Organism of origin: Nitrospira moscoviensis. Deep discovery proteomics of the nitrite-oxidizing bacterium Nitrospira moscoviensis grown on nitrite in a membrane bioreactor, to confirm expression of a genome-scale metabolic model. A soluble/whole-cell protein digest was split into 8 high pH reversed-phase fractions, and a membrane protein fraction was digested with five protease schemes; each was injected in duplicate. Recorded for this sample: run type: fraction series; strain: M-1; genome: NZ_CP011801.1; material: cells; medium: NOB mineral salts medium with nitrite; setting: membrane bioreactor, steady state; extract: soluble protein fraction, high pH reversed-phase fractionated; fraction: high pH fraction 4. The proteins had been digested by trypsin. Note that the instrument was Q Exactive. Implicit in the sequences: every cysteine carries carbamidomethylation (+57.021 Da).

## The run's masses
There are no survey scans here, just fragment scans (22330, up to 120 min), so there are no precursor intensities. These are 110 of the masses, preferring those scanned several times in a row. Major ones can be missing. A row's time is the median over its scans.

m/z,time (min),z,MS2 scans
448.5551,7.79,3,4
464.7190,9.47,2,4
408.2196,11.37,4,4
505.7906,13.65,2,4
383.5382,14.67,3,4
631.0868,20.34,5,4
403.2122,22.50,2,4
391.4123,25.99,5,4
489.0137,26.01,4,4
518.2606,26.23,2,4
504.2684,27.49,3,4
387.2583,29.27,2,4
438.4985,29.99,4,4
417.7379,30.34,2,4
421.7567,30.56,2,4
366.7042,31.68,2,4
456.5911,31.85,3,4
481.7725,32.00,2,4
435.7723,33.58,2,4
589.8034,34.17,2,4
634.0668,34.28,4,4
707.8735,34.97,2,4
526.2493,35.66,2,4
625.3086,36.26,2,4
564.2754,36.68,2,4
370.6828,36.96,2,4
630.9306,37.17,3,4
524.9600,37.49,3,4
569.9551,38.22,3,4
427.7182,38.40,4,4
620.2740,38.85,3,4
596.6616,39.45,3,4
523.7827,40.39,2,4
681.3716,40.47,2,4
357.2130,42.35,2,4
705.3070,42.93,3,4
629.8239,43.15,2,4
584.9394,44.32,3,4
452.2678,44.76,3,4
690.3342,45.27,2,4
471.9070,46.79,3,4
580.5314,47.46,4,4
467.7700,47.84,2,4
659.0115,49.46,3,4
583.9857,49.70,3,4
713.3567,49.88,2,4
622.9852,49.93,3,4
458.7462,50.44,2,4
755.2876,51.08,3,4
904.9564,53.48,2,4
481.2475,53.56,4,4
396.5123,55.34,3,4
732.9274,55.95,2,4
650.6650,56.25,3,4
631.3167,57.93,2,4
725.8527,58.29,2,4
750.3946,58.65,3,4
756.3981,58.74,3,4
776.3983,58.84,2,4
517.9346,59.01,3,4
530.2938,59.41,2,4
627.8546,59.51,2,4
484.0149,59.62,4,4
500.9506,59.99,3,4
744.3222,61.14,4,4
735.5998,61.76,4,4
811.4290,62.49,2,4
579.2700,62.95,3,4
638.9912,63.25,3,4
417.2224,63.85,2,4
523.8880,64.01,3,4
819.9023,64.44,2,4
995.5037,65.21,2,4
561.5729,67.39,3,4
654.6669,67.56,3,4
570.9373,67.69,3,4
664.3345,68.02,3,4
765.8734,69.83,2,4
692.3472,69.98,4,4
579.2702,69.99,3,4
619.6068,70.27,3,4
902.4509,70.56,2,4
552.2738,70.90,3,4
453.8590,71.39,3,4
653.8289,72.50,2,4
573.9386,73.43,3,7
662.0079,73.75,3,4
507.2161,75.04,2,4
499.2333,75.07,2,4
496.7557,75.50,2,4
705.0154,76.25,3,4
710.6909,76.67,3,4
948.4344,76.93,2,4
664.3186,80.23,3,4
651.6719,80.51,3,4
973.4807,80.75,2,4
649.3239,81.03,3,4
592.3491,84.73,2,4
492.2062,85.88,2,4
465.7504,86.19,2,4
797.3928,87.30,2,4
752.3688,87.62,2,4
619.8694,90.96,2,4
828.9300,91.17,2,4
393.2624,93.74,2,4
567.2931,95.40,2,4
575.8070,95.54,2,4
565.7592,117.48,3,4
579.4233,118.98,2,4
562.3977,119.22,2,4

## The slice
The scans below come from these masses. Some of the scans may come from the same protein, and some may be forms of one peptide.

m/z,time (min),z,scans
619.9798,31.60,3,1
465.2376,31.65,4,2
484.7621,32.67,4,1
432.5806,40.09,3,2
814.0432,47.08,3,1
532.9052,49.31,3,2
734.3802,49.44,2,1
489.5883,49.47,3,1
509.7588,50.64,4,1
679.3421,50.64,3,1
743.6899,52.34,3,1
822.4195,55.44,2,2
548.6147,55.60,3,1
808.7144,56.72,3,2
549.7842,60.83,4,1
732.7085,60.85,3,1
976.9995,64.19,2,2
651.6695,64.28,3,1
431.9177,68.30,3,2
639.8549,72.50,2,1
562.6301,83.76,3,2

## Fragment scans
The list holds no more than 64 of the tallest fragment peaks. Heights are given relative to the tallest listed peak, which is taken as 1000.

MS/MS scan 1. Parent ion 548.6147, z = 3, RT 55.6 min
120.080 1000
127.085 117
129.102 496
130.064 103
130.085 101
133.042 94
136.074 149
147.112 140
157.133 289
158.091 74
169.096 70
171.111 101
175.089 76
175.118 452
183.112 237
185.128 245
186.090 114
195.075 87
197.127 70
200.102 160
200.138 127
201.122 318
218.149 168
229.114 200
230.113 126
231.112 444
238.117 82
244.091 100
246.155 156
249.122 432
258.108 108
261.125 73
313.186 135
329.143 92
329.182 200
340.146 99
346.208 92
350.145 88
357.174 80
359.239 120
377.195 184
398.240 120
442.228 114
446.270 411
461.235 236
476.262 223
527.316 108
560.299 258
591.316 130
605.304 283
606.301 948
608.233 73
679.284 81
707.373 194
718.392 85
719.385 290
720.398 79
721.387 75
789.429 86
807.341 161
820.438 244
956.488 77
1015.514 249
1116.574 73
Fragment matches: 175.118 y1, 246.155 y2, 359.239 y3, 446.270 y4, 606.301 y5, 719.385 y6, 820.438 y7, 185.128 b2, 313.186 b3, 442.228 b4, 158.091 y1-NH3, 956.488 y9-H2O, 157.133 a2, 329.143 internal-AQE, 357.174 internal-QEV, 133.042 Imm-C(cam)
Peptide call: IAQEVEGPTICSLAR (prob. 99%)
Probably mixed in: LDPAKTPEAIEVMAR, charge 3, m/z 547.63; its peaks: 377.195 y3, 476.262 y4, 605.304 y5, 718.392 y6, 789.429 y7, 1015.514 y9, 1116.574 y10

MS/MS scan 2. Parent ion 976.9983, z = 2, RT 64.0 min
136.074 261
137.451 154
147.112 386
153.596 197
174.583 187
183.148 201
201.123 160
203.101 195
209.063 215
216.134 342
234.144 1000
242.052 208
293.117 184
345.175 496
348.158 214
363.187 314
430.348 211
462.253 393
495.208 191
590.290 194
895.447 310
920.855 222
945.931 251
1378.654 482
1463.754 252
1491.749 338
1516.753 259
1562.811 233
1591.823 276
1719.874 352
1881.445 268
Fragment matches: 147.112 y1, 234.144 y2, 363.187 y3, 462.253 y4, 203.101 b2, 495.208 b4, 895.447 b7, 1378.654 b12, 1491.749 b13, 1719.874 b15, 216.134 y2-H2O, 345.175 y3-H2O, 348.158 b3-H2O, 590.290 b5-H2O, 1463.754 a13, 201.123 internal-SI, 136.074 Imm-Y
Peptide call: TTYEIMRPESIGLVESK (prob. 99%)

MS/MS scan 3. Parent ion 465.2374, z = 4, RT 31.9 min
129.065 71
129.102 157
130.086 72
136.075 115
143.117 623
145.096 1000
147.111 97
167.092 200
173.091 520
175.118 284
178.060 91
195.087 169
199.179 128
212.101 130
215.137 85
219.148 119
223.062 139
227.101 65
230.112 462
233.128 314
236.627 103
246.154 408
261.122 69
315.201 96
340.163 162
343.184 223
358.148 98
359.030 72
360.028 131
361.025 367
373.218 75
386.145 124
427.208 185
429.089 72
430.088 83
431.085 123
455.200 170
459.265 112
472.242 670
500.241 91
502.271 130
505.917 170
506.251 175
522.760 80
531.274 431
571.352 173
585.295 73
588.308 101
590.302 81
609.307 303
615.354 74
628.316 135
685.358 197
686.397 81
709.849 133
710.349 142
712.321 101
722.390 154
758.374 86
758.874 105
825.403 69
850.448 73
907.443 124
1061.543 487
Fragment matches: 175.118 y1, 246.154 y2, 236.627 y4++, 609.307 y5, 722.390 y6, 850.448 y7, 1061.543 y9, 531.274 y9++, 628.316 y11++, 709.849 y12++, 758.374 y13++, 505.917 y13+++, 173.091 b2, 230.112 b3, 522.760 y9-NH3++, 212.101 b3-H2O, 585.295 b6-H2O, 145.096 a2, 129.065 internal-AG, 167.092 internal-GH-CO, 195.087 internal-GH, 227.101 internal-PE, 233.128 internal-PY-CO, 261.122 internal-PY, 358.148 internal-YGH, 455.200 internal-PYGH, 590.302 internal-PNQLH, 136.075 Imm-Y, 506.251 y13+++ isotope, 710.349 y12++ isotope, 758.874 y13++ isotope
Peptide call: TAGIPYGHPNQLHPEAR (prob. 99%)

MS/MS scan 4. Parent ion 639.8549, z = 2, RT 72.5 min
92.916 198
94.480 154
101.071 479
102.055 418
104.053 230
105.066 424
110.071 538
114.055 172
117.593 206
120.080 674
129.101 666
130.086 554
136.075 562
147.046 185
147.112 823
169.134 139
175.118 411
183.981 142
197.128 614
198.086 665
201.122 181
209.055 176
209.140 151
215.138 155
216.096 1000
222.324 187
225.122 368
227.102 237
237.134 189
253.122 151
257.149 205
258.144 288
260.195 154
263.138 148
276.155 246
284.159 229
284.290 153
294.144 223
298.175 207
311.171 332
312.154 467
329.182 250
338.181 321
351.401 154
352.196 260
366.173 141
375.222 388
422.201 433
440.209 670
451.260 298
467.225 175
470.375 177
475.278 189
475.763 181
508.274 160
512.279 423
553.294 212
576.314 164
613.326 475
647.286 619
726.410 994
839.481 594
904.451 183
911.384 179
Fragment matches: 147.112 y1, 276.155 y2, 375.222 y3, 512.279 y4, 613.326 y5, 726.410 y6, 225.122 b2, 312.154 b3, 440.209 b4, 553.294 b5, 129.101 y1-H2O, 130.086 y1-NH3, 258.144 y2-H2O, 475.278 y8-H2O++, 475.763 y8-NH3++, 294.144 b3-H2O, 422.201 b4-H2O, 197.128 a2, 284.159 a3, 311.171 internal-LSQ-H2O, 329.182 internal-LSQ, 338.181 internal-THV, 352.196 internal-LTH, 366.173 internal-HVE, 467.225 internal-THVE, 101.071 Imm-Q, 102.055 Imm-E, 110.071 Imm-H
Peptide call: (pyro)-QLSQILTHVEK (prob. 99%)

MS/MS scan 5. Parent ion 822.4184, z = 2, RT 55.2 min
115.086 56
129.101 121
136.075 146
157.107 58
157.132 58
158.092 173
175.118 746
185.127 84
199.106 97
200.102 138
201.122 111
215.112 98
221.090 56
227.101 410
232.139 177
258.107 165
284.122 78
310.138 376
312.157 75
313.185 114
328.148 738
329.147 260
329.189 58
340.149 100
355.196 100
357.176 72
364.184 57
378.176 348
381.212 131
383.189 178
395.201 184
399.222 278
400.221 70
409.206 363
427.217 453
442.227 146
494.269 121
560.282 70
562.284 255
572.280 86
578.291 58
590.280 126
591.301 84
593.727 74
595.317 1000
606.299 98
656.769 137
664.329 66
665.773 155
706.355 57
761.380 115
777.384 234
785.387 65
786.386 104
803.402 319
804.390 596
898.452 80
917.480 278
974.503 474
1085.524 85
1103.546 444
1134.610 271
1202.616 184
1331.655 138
The same neutral mass as scan 1, at another charge and at about the same time. The peaks in common include that scan's b2, b3, b4, y1 and y5.
Fragment matches: 175.118 y1, 606.299 y5, 917.480 y8, 974.503 y9, 1103.546 y10, 1202.616 y11, 1331.655 y12, 185.127 b2, 313.185 b3, 442.227 b4, 157.107 y1-H2O, 158.092 y1-NH3, 803.402 y7-NH3, 1085.524 y10-H2O, 157.132 a2, 284.122 internal-EGP, 357.176 internal-QEV, 383.189 internal-VEGP
Peptide call: IAQEVEGPTICSLAR (prob. 99%)

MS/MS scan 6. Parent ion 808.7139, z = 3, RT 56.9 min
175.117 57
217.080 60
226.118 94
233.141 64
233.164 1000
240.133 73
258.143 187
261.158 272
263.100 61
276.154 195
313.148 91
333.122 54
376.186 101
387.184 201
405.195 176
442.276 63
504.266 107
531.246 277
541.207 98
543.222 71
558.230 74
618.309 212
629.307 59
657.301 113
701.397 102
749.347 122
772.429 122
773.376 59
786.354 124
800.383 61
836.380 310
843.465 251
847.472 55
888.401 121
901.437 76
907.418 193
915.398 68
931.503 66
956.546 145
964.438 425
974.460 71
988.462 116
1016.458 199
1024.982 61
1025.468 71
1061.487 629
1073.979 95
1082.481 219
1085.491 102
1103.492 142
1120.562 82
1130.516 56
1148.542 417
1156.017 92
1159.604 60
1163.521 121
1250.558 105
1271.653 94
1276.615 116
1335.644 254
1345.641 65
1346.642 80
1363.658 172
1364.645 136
Fragment matches: 276.154 y2, 405.195 y3, 504.266 y4, 618.309 y5, 749.347 y6, 836.380 y7, 907.418 y8, 964.438 y9, 1061.487 y10, 531.246 y10++, 974.460 y18++, 1024.982 y19++, 1082.481 y20++, 1156.017 y21++, 261.158 b2, 376.186 b3, 847.472 b7, 1148.542 b10, 1276.615 b11, 1363.658 b12, 258.143 y2-H2O, 387.184 y3-H2O, 1130.516 y11-H2O, 1016.458 y19-NH3++, 1073.979 y20-NH3++, 1345.641 b12-H2O, 1346.642 b12-NH3, 233.164 a2, 1120.562 a10, 1335.644 a12, 217.080 internal-DT, 226.118 internal-PGA, 263.100 internal-FD, 313.148 internal-QSP, 333.122 internal-SMN, 558.230 internal-PGASMN
Peptide call: IFDTTLRDGEQSPGASMNVEEK (prob. 99%)

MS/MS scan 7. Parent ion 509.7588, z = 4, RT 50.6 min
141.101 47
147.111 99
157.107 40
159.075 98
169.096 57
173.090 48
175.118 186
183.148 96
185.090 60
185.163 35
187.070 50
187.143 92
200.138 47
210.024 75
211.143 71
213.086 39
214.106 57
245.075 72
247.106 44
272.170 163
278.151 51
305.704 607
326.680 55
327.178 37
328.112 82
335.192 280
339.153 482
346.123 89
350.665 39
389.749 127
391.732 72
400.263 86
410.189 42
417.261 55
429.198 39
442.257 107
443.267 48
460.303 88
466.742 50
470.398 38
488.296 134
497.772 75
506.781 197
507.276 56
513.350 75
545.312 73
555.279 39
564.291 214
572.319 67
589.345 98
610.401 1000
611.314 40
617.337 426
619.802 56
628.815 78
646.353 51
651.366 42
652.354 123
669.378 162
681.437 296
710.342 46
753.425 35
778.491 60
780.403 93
Fragment matches: 175.118 y1, 272.170 y2, 572.319 y5, 669.378 y6, 335.192 y6++, 391.732 y7++, 442.257 y8++, 506.781 y9++, 564.291 y10++, 628.815 y11++, 710.342 y12++, 417.261 b3, 488.296 b4, 617.337 b5, 780.403 b6, 157.107 y1-H2O, 278.151 y5-NH3++, 651.366 y6-H2O, 652.354 y6-NH3, 326.680 y6-NH3++, 497.772 y9-H2O++, 555.279 y10-H2O++, 619.802 y11-H2O++, 460.303 a4, 589.345 a5, 328.112 internal-DET-H2O, 346.123 internal-DET
Peptide call: RLFAEYEDETLPSGRPR (prob. 99%)

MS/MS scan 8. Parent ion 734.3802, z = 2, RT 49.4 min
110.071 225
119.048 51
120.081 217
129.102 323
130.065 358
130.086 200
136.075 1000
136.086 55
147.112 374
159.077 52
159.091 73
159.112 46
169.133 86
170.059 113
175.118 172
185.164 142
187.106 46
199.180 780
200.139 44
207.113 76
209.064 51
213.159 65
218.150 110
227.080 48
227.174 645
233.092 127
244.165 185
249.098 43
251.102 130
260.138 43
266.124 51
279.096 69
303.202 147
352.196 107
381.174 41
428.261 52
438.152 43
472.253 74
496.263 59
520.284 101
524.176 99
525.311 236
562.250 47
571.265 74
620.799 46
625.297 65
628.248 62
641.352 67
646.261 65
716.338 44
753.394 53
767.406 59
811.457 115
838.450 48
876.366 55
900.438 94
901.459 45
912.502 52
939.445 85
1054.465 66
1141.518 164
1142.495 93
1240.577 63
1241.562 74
Fragment matches: 147.112 y1, 218.150 y2, 496.263 y4, 625.297 y5, 753.394 y6, 939.445 y8, 1141.518 y10, 571.265 y10++, 1240.577 y11, 620.799 y11++, 227.174 b2, 129.102 y1-H2O, 130.086 y1-NH3, 200.139 y2-H2O, 562.250 y10-H2O++, 199.180 a2, 120.081 Imm-F
Peptide call: LLVSDGEKEMFAK at M+1 (prob. 99%)

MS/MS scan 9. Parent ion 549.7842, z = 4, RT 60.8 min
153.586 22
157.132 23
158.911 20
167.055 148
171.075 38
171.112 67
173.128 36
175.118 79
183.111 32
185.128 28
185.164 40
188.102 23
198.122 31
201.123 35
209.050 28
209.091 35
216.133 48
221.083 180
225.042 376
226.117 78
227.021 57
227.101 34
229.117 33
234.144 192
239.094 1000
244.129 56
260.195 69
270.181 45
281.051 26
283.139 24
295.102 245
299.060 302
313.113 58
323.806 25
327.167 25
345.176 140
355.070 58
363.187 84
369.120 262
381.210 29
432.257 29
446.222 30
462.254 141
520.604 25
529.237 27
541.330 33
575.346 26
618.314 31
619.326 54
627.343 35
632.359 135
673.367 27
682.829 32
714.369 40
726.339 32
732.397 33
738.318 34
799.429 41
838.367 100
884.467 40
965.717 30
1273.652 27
Compared with scan 2, this peptide measures about 243.13 Da heavier. The peaks in common include that scan's y2, y3 and y4. Moved by the same mass: scan 2's b2 to 446.222 (b4 here), b4 to 738.318 (b6 here).
Fragment matches: 234.144 y2, 363.187 y3, 462.254 y4, 575.346 y5, 632.359 y6, 673.367 y12++, 244.129 b2, 345.176 b3, 446.222 b4, 738.318 b6, 618.314 b10++, 682.829 b11++, 726.339 b12++, 226.117 b2-H2O, 227.101 b2-NH3, 327.167 b3-H2O, 216.133 a2, 270.181 internal-GLV
Peptide call: DKTTYEIMRPESIGLVESK (prob. 99%)

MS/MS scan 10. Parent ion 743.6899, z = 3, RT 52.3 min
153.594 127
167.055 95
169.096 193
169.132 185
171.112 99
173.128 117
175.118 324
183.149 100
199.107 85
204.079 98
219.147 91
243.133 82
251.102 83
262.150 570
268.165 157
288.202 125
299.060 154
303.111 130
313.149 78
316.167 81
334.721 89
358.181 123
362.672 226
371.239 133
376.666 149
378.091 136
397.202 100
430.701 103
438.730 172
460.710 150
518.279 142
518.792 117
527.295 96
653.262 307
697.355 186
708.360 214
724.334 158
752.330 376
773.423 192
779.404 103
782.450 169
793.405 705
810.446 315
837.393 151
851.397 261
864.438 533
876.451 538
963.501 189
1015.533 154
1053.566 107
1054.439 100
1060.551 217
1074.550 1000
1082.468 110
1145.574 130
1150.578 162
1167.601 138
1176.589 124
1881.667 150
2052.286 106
Fragment matches: 175.118 y1, 262.150 y2, 708.360 y6, 779.404 y7, 876.451 y8, 438.730 y8++, 1074.550 y10, 1145.574 y11, 653.262 b7, 752.330 b8, 376.666 b8++, 851.397 b9, 1082.468 b11, 724.334 a8, 303.111 internal-CAA, 316.167 internal-PAF
Peptide call: SGEHGGQVVCAAPTPAFIADSR at M+2 (prob. 90%)

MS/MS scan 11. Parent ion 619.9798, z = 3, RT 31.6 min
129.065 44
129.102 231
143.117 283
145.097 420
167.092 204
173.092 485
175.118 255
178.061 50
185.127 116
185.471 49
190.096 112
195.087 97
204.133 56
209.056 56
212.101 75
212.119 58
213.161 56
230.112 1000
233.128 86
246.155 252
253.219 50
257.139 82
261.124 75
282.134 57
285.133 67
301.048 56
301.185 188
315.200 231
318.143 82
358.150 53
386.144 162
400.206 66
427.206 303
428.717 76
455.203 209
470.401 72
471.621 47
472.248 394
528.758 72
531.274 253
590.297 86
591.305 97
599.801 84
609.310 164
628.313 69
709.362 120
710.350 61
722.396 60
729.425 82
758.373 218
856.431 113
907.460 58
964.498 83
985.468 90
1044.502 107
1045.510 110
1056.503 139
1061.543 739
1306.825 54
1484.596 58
The same neutral mass as scan 3, at another charge and at about the same time. Recurring here: that scan's y1, y2, y5, y6, y9, y9++, y11++ and y13++.
Fragment matches: 175.118 y1, 246.155 y2, 472.248 y4, 609.310 y5, 722.396 y6, 964.498 y8, 1061.543 y9, 531.274 y9++, 599.801 y10++, 628.313 y11++, 758.373 y13++, 173.092 b2, 230.112 b3, 591.305 y5-H2O, 212.101 b3-H2O, 145.097 a2, 129.065 internal-AG, 167.092 internal-GH-CO, 195.087 internal-GH, 233.128 internal-PY-CO, 261.124 internal-PY, 318.143 internal-PYG, 358.150 internal-YGH, 455.203 internal-PYGH, 590.297 internal-PNQLH
Peptide call: TAGIPYGHPNQLHPEAR (prob. 99%)
Probably mixed in: LAAEFENYKR, charge 2, m/z 620.82; its peaks: 185.127 b2, 709.362 y5, 856.431 y6, 985.468 y7, 1056.503 y8

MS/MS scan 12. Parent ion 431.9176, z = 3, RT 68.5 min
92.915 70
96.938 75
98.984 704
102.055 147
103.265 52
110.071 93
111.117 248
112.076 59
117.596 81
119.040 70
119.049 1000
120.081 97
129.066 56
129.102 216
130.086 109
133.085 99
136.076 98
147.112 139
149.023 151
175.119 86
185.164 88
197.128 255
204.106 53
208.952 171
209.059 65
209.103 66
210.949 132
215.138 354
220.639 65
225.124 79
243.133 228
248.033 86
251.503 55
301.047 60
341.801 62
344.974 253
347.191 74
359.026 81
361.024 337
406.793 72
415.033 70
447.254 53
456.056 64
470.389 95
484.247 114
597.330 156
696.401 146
Fragment matches: 147.112 y1, 347.191 y3, 484.247 y4, 597.330 y5, 696.401 y6, 243.133 b2, 129.102 y1-H2O, 130.086 y1-NH3, 225.124 b2-H2O, 102.055 a1, 215.138 a2, 110.071 Imm-H
Peptide call: ELLELVLHAEK (prob. 99%)

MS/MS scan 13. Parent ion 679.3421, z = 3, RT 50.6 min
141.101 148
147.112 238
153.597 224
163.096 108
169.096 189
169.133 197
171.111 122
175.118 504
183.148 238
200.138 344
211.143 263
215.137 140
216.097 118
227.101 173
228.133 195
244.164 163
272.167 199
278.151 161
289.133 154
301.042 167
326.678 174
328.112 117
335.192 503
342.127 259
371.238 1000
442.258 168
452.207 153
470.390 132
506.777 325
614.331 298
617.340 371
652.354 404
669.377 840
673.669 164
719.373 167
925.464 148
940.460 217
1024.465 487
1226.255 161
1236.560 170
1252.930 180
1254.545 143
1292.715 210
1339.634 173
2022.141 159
The same neutral mass as scan 7, at another charge and at about the same time. Shared peaks include scan 7's b5, y1, y2, y6, y6++, y8++ and y9++.
Fragment matches: 175.118 y1, 272.167 y2, 669.377 y6, 335.192 y6++, 442.258 y8++, 506.777 y9++, 940.460 y16++, 617.340 b5, 1024.465 b8, 1254.545 b10, 278.151 y5-NH3++, 652.354 y6-NH3, 326.678 y6-NH3++, 1236.560 b10-H2O, 673.669 precursor-NH3+++, 183.148 internal-LP-CO, 211.143 internal-LP, 215.137 internal-TL
Peptide call: RLFAEYEDETLPSGRPR (prob. 99%)

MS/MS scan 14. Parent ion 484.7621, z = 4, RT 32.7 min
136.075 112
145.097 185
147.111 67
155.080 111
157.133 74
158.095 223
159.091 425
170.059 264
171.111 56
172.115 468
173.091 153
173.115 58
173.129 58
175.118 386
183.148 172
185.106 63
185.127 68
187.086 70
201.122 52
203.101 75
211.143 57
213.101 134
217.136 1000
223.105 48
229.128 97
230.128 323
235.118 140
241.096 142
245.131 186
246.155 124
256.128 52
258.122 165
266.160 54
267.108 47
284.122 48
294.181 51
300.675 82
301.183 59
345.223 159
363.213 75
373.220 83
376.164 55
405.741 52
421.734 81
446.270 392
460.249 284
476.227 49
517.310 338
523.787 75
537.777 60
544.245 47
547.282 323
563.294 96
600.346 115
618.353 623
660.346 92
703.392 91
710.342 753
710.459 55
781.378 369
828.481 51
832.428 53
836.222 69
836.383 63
Fragment matches: 175.118 y1, 246.155 y2, 345.223 y3, 173.115 y3++, 446.270 y4, 517.310 y5, 618.353 y6, 245.131 b2, 229.128 y2-NH3, 600.346 y6-H2O, 300.675 y6-H2O++, 405.741 y8-H2O++, 217.136 a2, 363.213 internal-PHK, 563.294 internal-PHKAE, 660.346 internal-PHKAEP
Peptide call: MIATEPHKAEPITATVAR (prob. 90%)
Probably mixed in: WAYSPTSR, charge 2, m/z 484.23; its peaks: 258.122 b2, 460.249 y4, 547.282 y5, 710.342 y6, 781.378 y7

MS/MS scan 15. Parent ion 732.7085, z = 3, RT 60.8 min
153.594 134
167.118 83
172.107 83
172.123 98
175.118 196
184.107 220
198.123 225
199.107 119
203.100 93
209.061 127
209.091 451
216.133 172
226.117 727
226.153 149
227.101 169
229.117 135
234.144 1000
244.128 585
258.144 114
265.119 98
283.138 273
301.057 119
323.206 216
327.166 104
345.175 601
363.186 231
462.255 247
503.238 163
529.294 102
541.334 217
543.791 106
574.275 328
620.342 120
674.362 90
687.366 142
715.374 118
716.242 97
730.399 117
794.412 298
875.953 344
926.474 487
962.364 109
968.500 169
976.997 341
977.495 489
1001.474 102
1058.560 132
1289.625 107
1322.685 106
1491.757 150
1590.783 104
Same neutral mass as scan 9, in a different charge state and at about the same time. The peaks in common include that scan's b2, b3, y2, y3 and y4.
Fragment matches: 234.144 y2, 363.186 y3, 462.255 y4, 1058.560 y10, 875.953 y15++, 926.474 y16++, 976.997 y17++, 244.128 b2, 345.175 b3, 226.117 b2-H2O, 227.101 b2-NH3, 327.166 b3-H2O, 216.133 a2, 203.100 internal-TT, 229.117 internal-VE, 258.144 internal-SIG, 265.119 internal-TY, 977.495 y17++ isotope
Peptide call: DKTTYEIMRPESIGLVESK (prob. 90%)

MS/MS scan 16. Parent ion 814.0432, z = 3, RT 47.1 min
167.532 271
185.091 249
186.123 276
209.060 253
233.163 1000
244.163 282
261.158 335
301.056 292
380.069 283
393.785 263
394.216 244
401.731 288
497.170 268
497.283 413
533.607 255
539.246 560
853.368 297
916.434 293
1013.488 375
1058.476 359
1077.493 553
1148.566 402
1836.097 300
Compared with scan 6, this peptide measures about 15.99 Da heavier. Shared peaks include scan 6's b2 and b10. Moved by the same mass, divided by the ion's charge: scan 6's y10 to 1077.493, y10++ to 539.246.
Fragment matches: 1077.493 y10, 539.246 y10++, 261.158 b2, 1148.566 b10, 916.434 y9-CH4SO, 1013.488 y10-CH4SO, 233.163 a2
Peptide call: IFDTTLRDGEQSPGASM(ox)NVEEK (prob. 60%); alternatively anything else (prob. 40%)

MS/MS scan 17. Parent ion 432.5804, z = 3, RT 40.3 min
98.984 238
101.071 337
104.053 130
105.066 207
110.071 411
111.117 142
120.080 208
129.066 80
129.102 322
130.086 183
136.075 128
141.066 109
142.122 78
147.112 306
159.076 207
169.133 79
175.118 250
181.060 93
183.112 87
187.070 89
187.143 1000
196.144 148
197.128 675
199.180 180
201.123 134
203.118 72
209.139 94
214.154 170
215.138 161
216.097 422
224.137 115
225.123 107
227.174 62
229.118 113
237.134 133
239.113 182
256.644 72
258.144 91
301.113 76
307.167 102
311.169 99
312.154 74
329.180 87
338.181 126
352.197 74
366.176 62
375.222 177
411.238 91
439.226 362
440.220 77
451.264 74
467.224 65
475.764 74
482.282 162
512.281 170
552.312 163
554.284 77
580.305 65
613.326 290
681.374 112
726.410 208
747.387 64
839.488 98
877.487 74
Compared with scan 4, this peptide measures about 17.02 Da heavier. Recurring here: scan 4's y1, y3, y4, y5 and y6. Moved by the same mass: that scan's b3 to 329.180.
Fragment matches: 147.112 y1, 375.222 y3, 512.281 y4, 256.644 y4++, 613.326 y5, 307.167 y5++, 726.410 y6, 839.488 y7, 352.197 y9+++, 329.180 b3, 129.102 y1-H2O, 130.086 y1-NH3, 258.144 y2-H2O, 475.764 y8-NH3++, 224.137 b2-H2O, 225.123 b2-NH3, 311.169 b3-H2O, 312.154 b3-NH3, 439.226 b4-H2O, 552.312 b5-H2O, 101.071 a1, 214.154 a2, 338.181 internal-THV, 366.176 internal-HVE, 451.264 internal-LTHV, 467.224 internal-THVE, 110.071 Imm-H
Peptide call: QLSQILTHVEK (prob. 99%)

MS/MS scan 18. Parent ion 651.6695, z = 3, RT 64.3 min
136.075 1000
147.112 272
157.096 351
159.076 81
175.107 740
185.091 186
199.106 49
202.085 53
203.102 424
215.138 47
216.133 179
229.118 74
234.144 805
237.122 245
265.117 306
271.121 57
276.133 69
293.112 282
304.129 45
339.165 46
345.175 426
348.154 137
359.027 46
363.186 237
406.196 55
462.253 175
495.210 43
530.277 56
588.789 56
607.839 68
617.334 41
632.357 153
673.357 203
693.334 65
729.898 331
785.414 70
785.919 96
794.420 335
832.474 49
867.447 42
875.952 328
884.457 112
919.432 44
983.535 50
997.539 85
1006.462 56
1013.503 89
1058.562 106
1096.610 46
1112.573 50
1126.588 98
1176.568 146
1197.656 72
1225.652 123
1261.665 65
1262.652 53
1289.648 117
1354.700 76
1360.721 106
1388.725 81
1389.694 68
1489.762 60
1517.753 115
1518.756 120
Same neutral mass as scan 2, at another charge and at about the same time. Recurring here: that scan's b2, b4, y1, y2, y3 and y4.
Fragment matches: 147.112 y1, 234.144 y2, 363.186 y3, 462.253 y4, 632.357 y6, 832.474 y8, 1058.562 y10, 607.839 y11++, 673.357 y12++, 729.898 y13++, 794.420 y14++, 875.952 y15++, 203.102 b2, 495.210 b4, 216.133 y2-H2O, 345.175 y3-H2O, 785.414 y14-H2O++, 185.091 b2-H2O, 348.154 b3-H2O, 175.107 a2, 229.118 internal-VE, 237.122 internal-TY-CO, 265.117 internal-TY, 293.112 internal-YE, 406.196 internal-YEI, 136.075 Imm-Y, 785.919 y14-H2O++ isotope
Peptide call: TTYEIMRPESIGLVESK (prob. 99%)

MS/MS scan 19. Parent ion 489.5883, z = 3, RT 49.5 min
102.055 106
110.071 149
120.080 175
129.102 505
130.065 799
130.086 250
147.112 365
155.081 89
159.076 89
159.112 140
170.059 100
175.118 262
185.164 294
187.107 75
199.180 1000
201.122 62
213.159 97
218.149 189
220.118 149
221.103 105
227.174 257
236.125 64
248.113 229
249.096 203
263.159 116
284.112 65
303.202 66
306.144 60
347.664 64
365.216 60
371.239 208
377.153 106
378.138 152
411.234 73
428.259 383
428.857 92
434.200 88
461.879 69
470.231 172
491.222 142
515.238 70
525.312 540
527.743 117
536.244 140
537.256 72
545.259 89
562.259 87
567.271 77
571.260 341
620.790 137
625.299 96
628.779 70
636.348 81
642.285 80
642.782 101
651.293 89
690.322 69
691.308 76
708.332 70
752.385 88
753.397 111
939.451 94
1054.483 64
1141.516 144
Fragment matches: 147.112 y1, 218.149 y2, 365.216 y3, 625.299 y5, 753.397 y6, 939.451 y8, 470.231 y8++, 1054.483 y9, 527.743 y9++, 1141.516 y10, 571.260 y10++, 620.790 y11++, 227.174 b2, 129.102 y1-H2O, 130.086 y1-NH3, 201.122 y2-NH3, 562.259 y10-H2O++, 199.180 a2, 102.055 Imm-E, 120.080 Imm-F
Peptide call: LLVSDGEKEMFAK (prob. 99%)

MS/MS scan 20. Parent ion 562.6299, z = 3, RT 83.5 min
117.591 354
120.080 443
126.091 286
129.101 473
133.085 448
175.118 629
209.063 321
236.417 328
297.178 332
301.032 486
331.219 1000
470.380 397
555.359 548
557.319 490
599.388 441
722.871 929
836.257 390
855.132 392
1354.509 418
Fragment matches: 175.118 y1, 331.219 y2, 557.319 y9++, 722.871 y12++
Peptide call: AGLESDLQALIEDRR (prob. 90%)

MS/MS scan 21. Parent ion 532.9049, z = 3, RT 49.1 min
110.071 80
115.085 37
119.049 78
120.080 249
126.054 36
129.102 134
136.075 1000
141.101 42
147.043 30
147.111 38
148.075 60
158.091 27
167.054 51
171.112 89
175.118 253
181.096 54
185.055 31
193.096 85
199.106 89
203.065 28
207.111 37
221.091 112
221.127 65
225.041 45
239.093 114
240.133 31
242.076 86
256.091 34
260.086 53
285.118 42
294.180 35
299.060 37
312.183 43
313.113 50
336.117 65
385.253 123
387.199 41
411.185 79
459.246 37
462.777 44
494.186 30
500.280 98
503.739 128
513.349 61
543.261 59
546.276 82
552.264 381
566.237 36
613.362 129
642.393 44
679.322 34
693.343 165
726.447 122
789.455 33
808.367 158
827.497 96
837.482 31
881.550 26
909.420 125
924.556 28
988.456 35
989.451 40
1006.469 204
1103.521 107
Fragment matches: 175.118 y1, 459.246 y3, 546.276 y4, 693.343 y5, 808.367 y6, 909.420 y7, 1006.469 y8, 503.739 y8++, 1103.521 y9, 552.264 y9++, 221.091 b2, 336.117 b3, 494.186 b5, 158.091 y1-NH3, 988.456 y8-H2O, 989.451 y8-NH3, 543.261 y9-H2O++, 193.096 a2, 171.112 internal-PT-CO, 181.096 internal-PT-H2O, 185.055 internal-DS-H2O, 199.106 internal-PT, 203.065 internal-DS, 242.076 internal-GDS-H2O, 260.086 internal-GDS, 411.185 internal-PPTD, 110.071 Imm-H, 120.080 Imm-F, 136.075 Imm-Y
Peptide call: YGDSAPPTDFSFHR (prob. 99%)

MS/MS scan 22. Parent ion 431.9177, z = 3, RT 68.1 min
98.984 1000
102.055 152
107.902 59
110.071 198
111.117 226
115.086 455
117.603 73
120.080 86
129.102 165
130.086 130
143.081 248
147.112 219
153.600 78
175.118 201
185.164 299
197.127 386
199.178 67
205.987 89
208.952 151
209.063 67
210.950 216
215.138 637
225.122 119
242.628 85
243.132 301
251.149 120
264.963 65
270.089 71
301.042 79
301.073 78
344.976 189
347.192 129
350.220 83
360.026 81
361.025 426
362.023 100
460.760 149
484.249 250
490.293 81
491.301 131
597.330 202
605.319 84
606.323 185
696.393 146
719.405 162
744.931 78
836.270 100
The same precursor as scan 12 and at about the same time. Recurring here: scan 12's b2, y1, y3, y4, y5 and y6.
Fragment matches: 147.112 y1, 347.192 y3, 484.249 y4, 242.628 y4++, 597.330 y5, 696.393 y6, 243.132 b2, 129.102 y1-H2O, 130.086 y1-NH3, 460.760 y8-H2O++, 225.122 b2-H2O, 102.055 a1, 215.138 a2, 110.071 Imm-H
Peptide call: ELLELVLHAEK (prob. 99%)

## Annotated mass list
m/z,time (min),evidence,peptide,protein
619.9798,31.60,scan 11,TAGIPYGHPNQLHPEAR,Putative Helicase (N-terminal) (A0A0K2GCZ4)
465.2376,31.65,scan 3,TAGIPYGHPNQLHPEAR,Putative Helicase (N-terminal) (A0A0K2GCZ4)
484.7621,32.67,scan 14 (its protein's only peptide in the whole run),MIATEPHKAEPITATVAR,btuC (rests on one peptide)
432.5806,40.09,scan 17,QLSQILTHVEK,gatC
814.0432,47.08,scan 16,IFDTTLRDGEQSPGASM(ox)NVEEK (uncertain),"leuA, if the peptide is right"
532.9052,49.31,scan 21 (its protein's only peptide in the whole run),YGDSAPPTDFSFHR,AmmeMemoRadiSam system protein B (A0A0K2GFQ7) (rests on one peptide)
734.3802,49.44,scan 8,LLVSDGEKEMFAK at M+1,gatC
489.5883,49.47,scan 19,LLVSDGEKEMFAK,gatC
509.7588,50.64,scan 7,RLFAEYEDETLPSGRPR,Putative Helicase (N-terminal) (A0A0K2GCZ4)
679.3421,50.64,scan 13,RLFAEYEDETLPSGRPR,Putative Helicase (N-terminal) (A0A0K2GCZ4)
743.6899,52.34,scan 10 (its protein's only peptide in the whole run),SGEHGGQVVCAAPTPAFIADSR at M+2,uvrA (rests on one peptide)
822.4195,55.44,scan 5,IAQEVEGPTICSLAR,leuA
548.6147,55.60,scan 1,IAQEVEGPTICSLAR,leuA
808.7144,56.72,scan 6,IFDTTLRDGEQSPGASMNVEEK,leuA
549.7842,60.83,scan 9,DKTTYEIMRPESIGLVESK,leuA
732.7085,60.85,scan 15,DKTTYEIMRPESIGLVESK,leuA
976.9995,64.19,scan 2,TTYEIMRPESIGLVESK,leuA
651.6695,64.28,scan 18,TTYEIMRPESIGLVESK,leuA
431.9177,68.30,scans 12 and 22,ELLELVLHAEK,Uncharacterized protein (A0A0K2GK52)
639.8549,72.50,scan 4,(pyro)-QLSQILTHVEK,gatC
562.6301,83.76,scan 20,AGLESDLQALIEDRR,Putative Helicase (N-terminal) (A0A0K2GCZ4)

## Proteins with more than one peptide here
- Scans 1, 2, 5, 6, 9, 15 and 18: 4 peptides of 2-isopropylmalate synthase (leuA, A0A0K2G8K3). These scans cover residues 7-28, 61-75 and 307-325 of its 514 residues. Scan 16 may belong here too.
- Scans 3, 7, 11, 13 and 20: 3 peptides of Putative Helicase (N-terminal) (NITMOv2_2416, A0A0K2GCZ4). These scans cover residues 50-64 and 319-352 of its 353 residues.
- Scans 4, 8, 17 and 19: 2 peptides of Aspartyl/glutamyl-tRNA(Asn/Gln) amidotransferase subunit C (gatC, A0A0K2GFV1). These scans cover residues 17-40 of its 95 residues.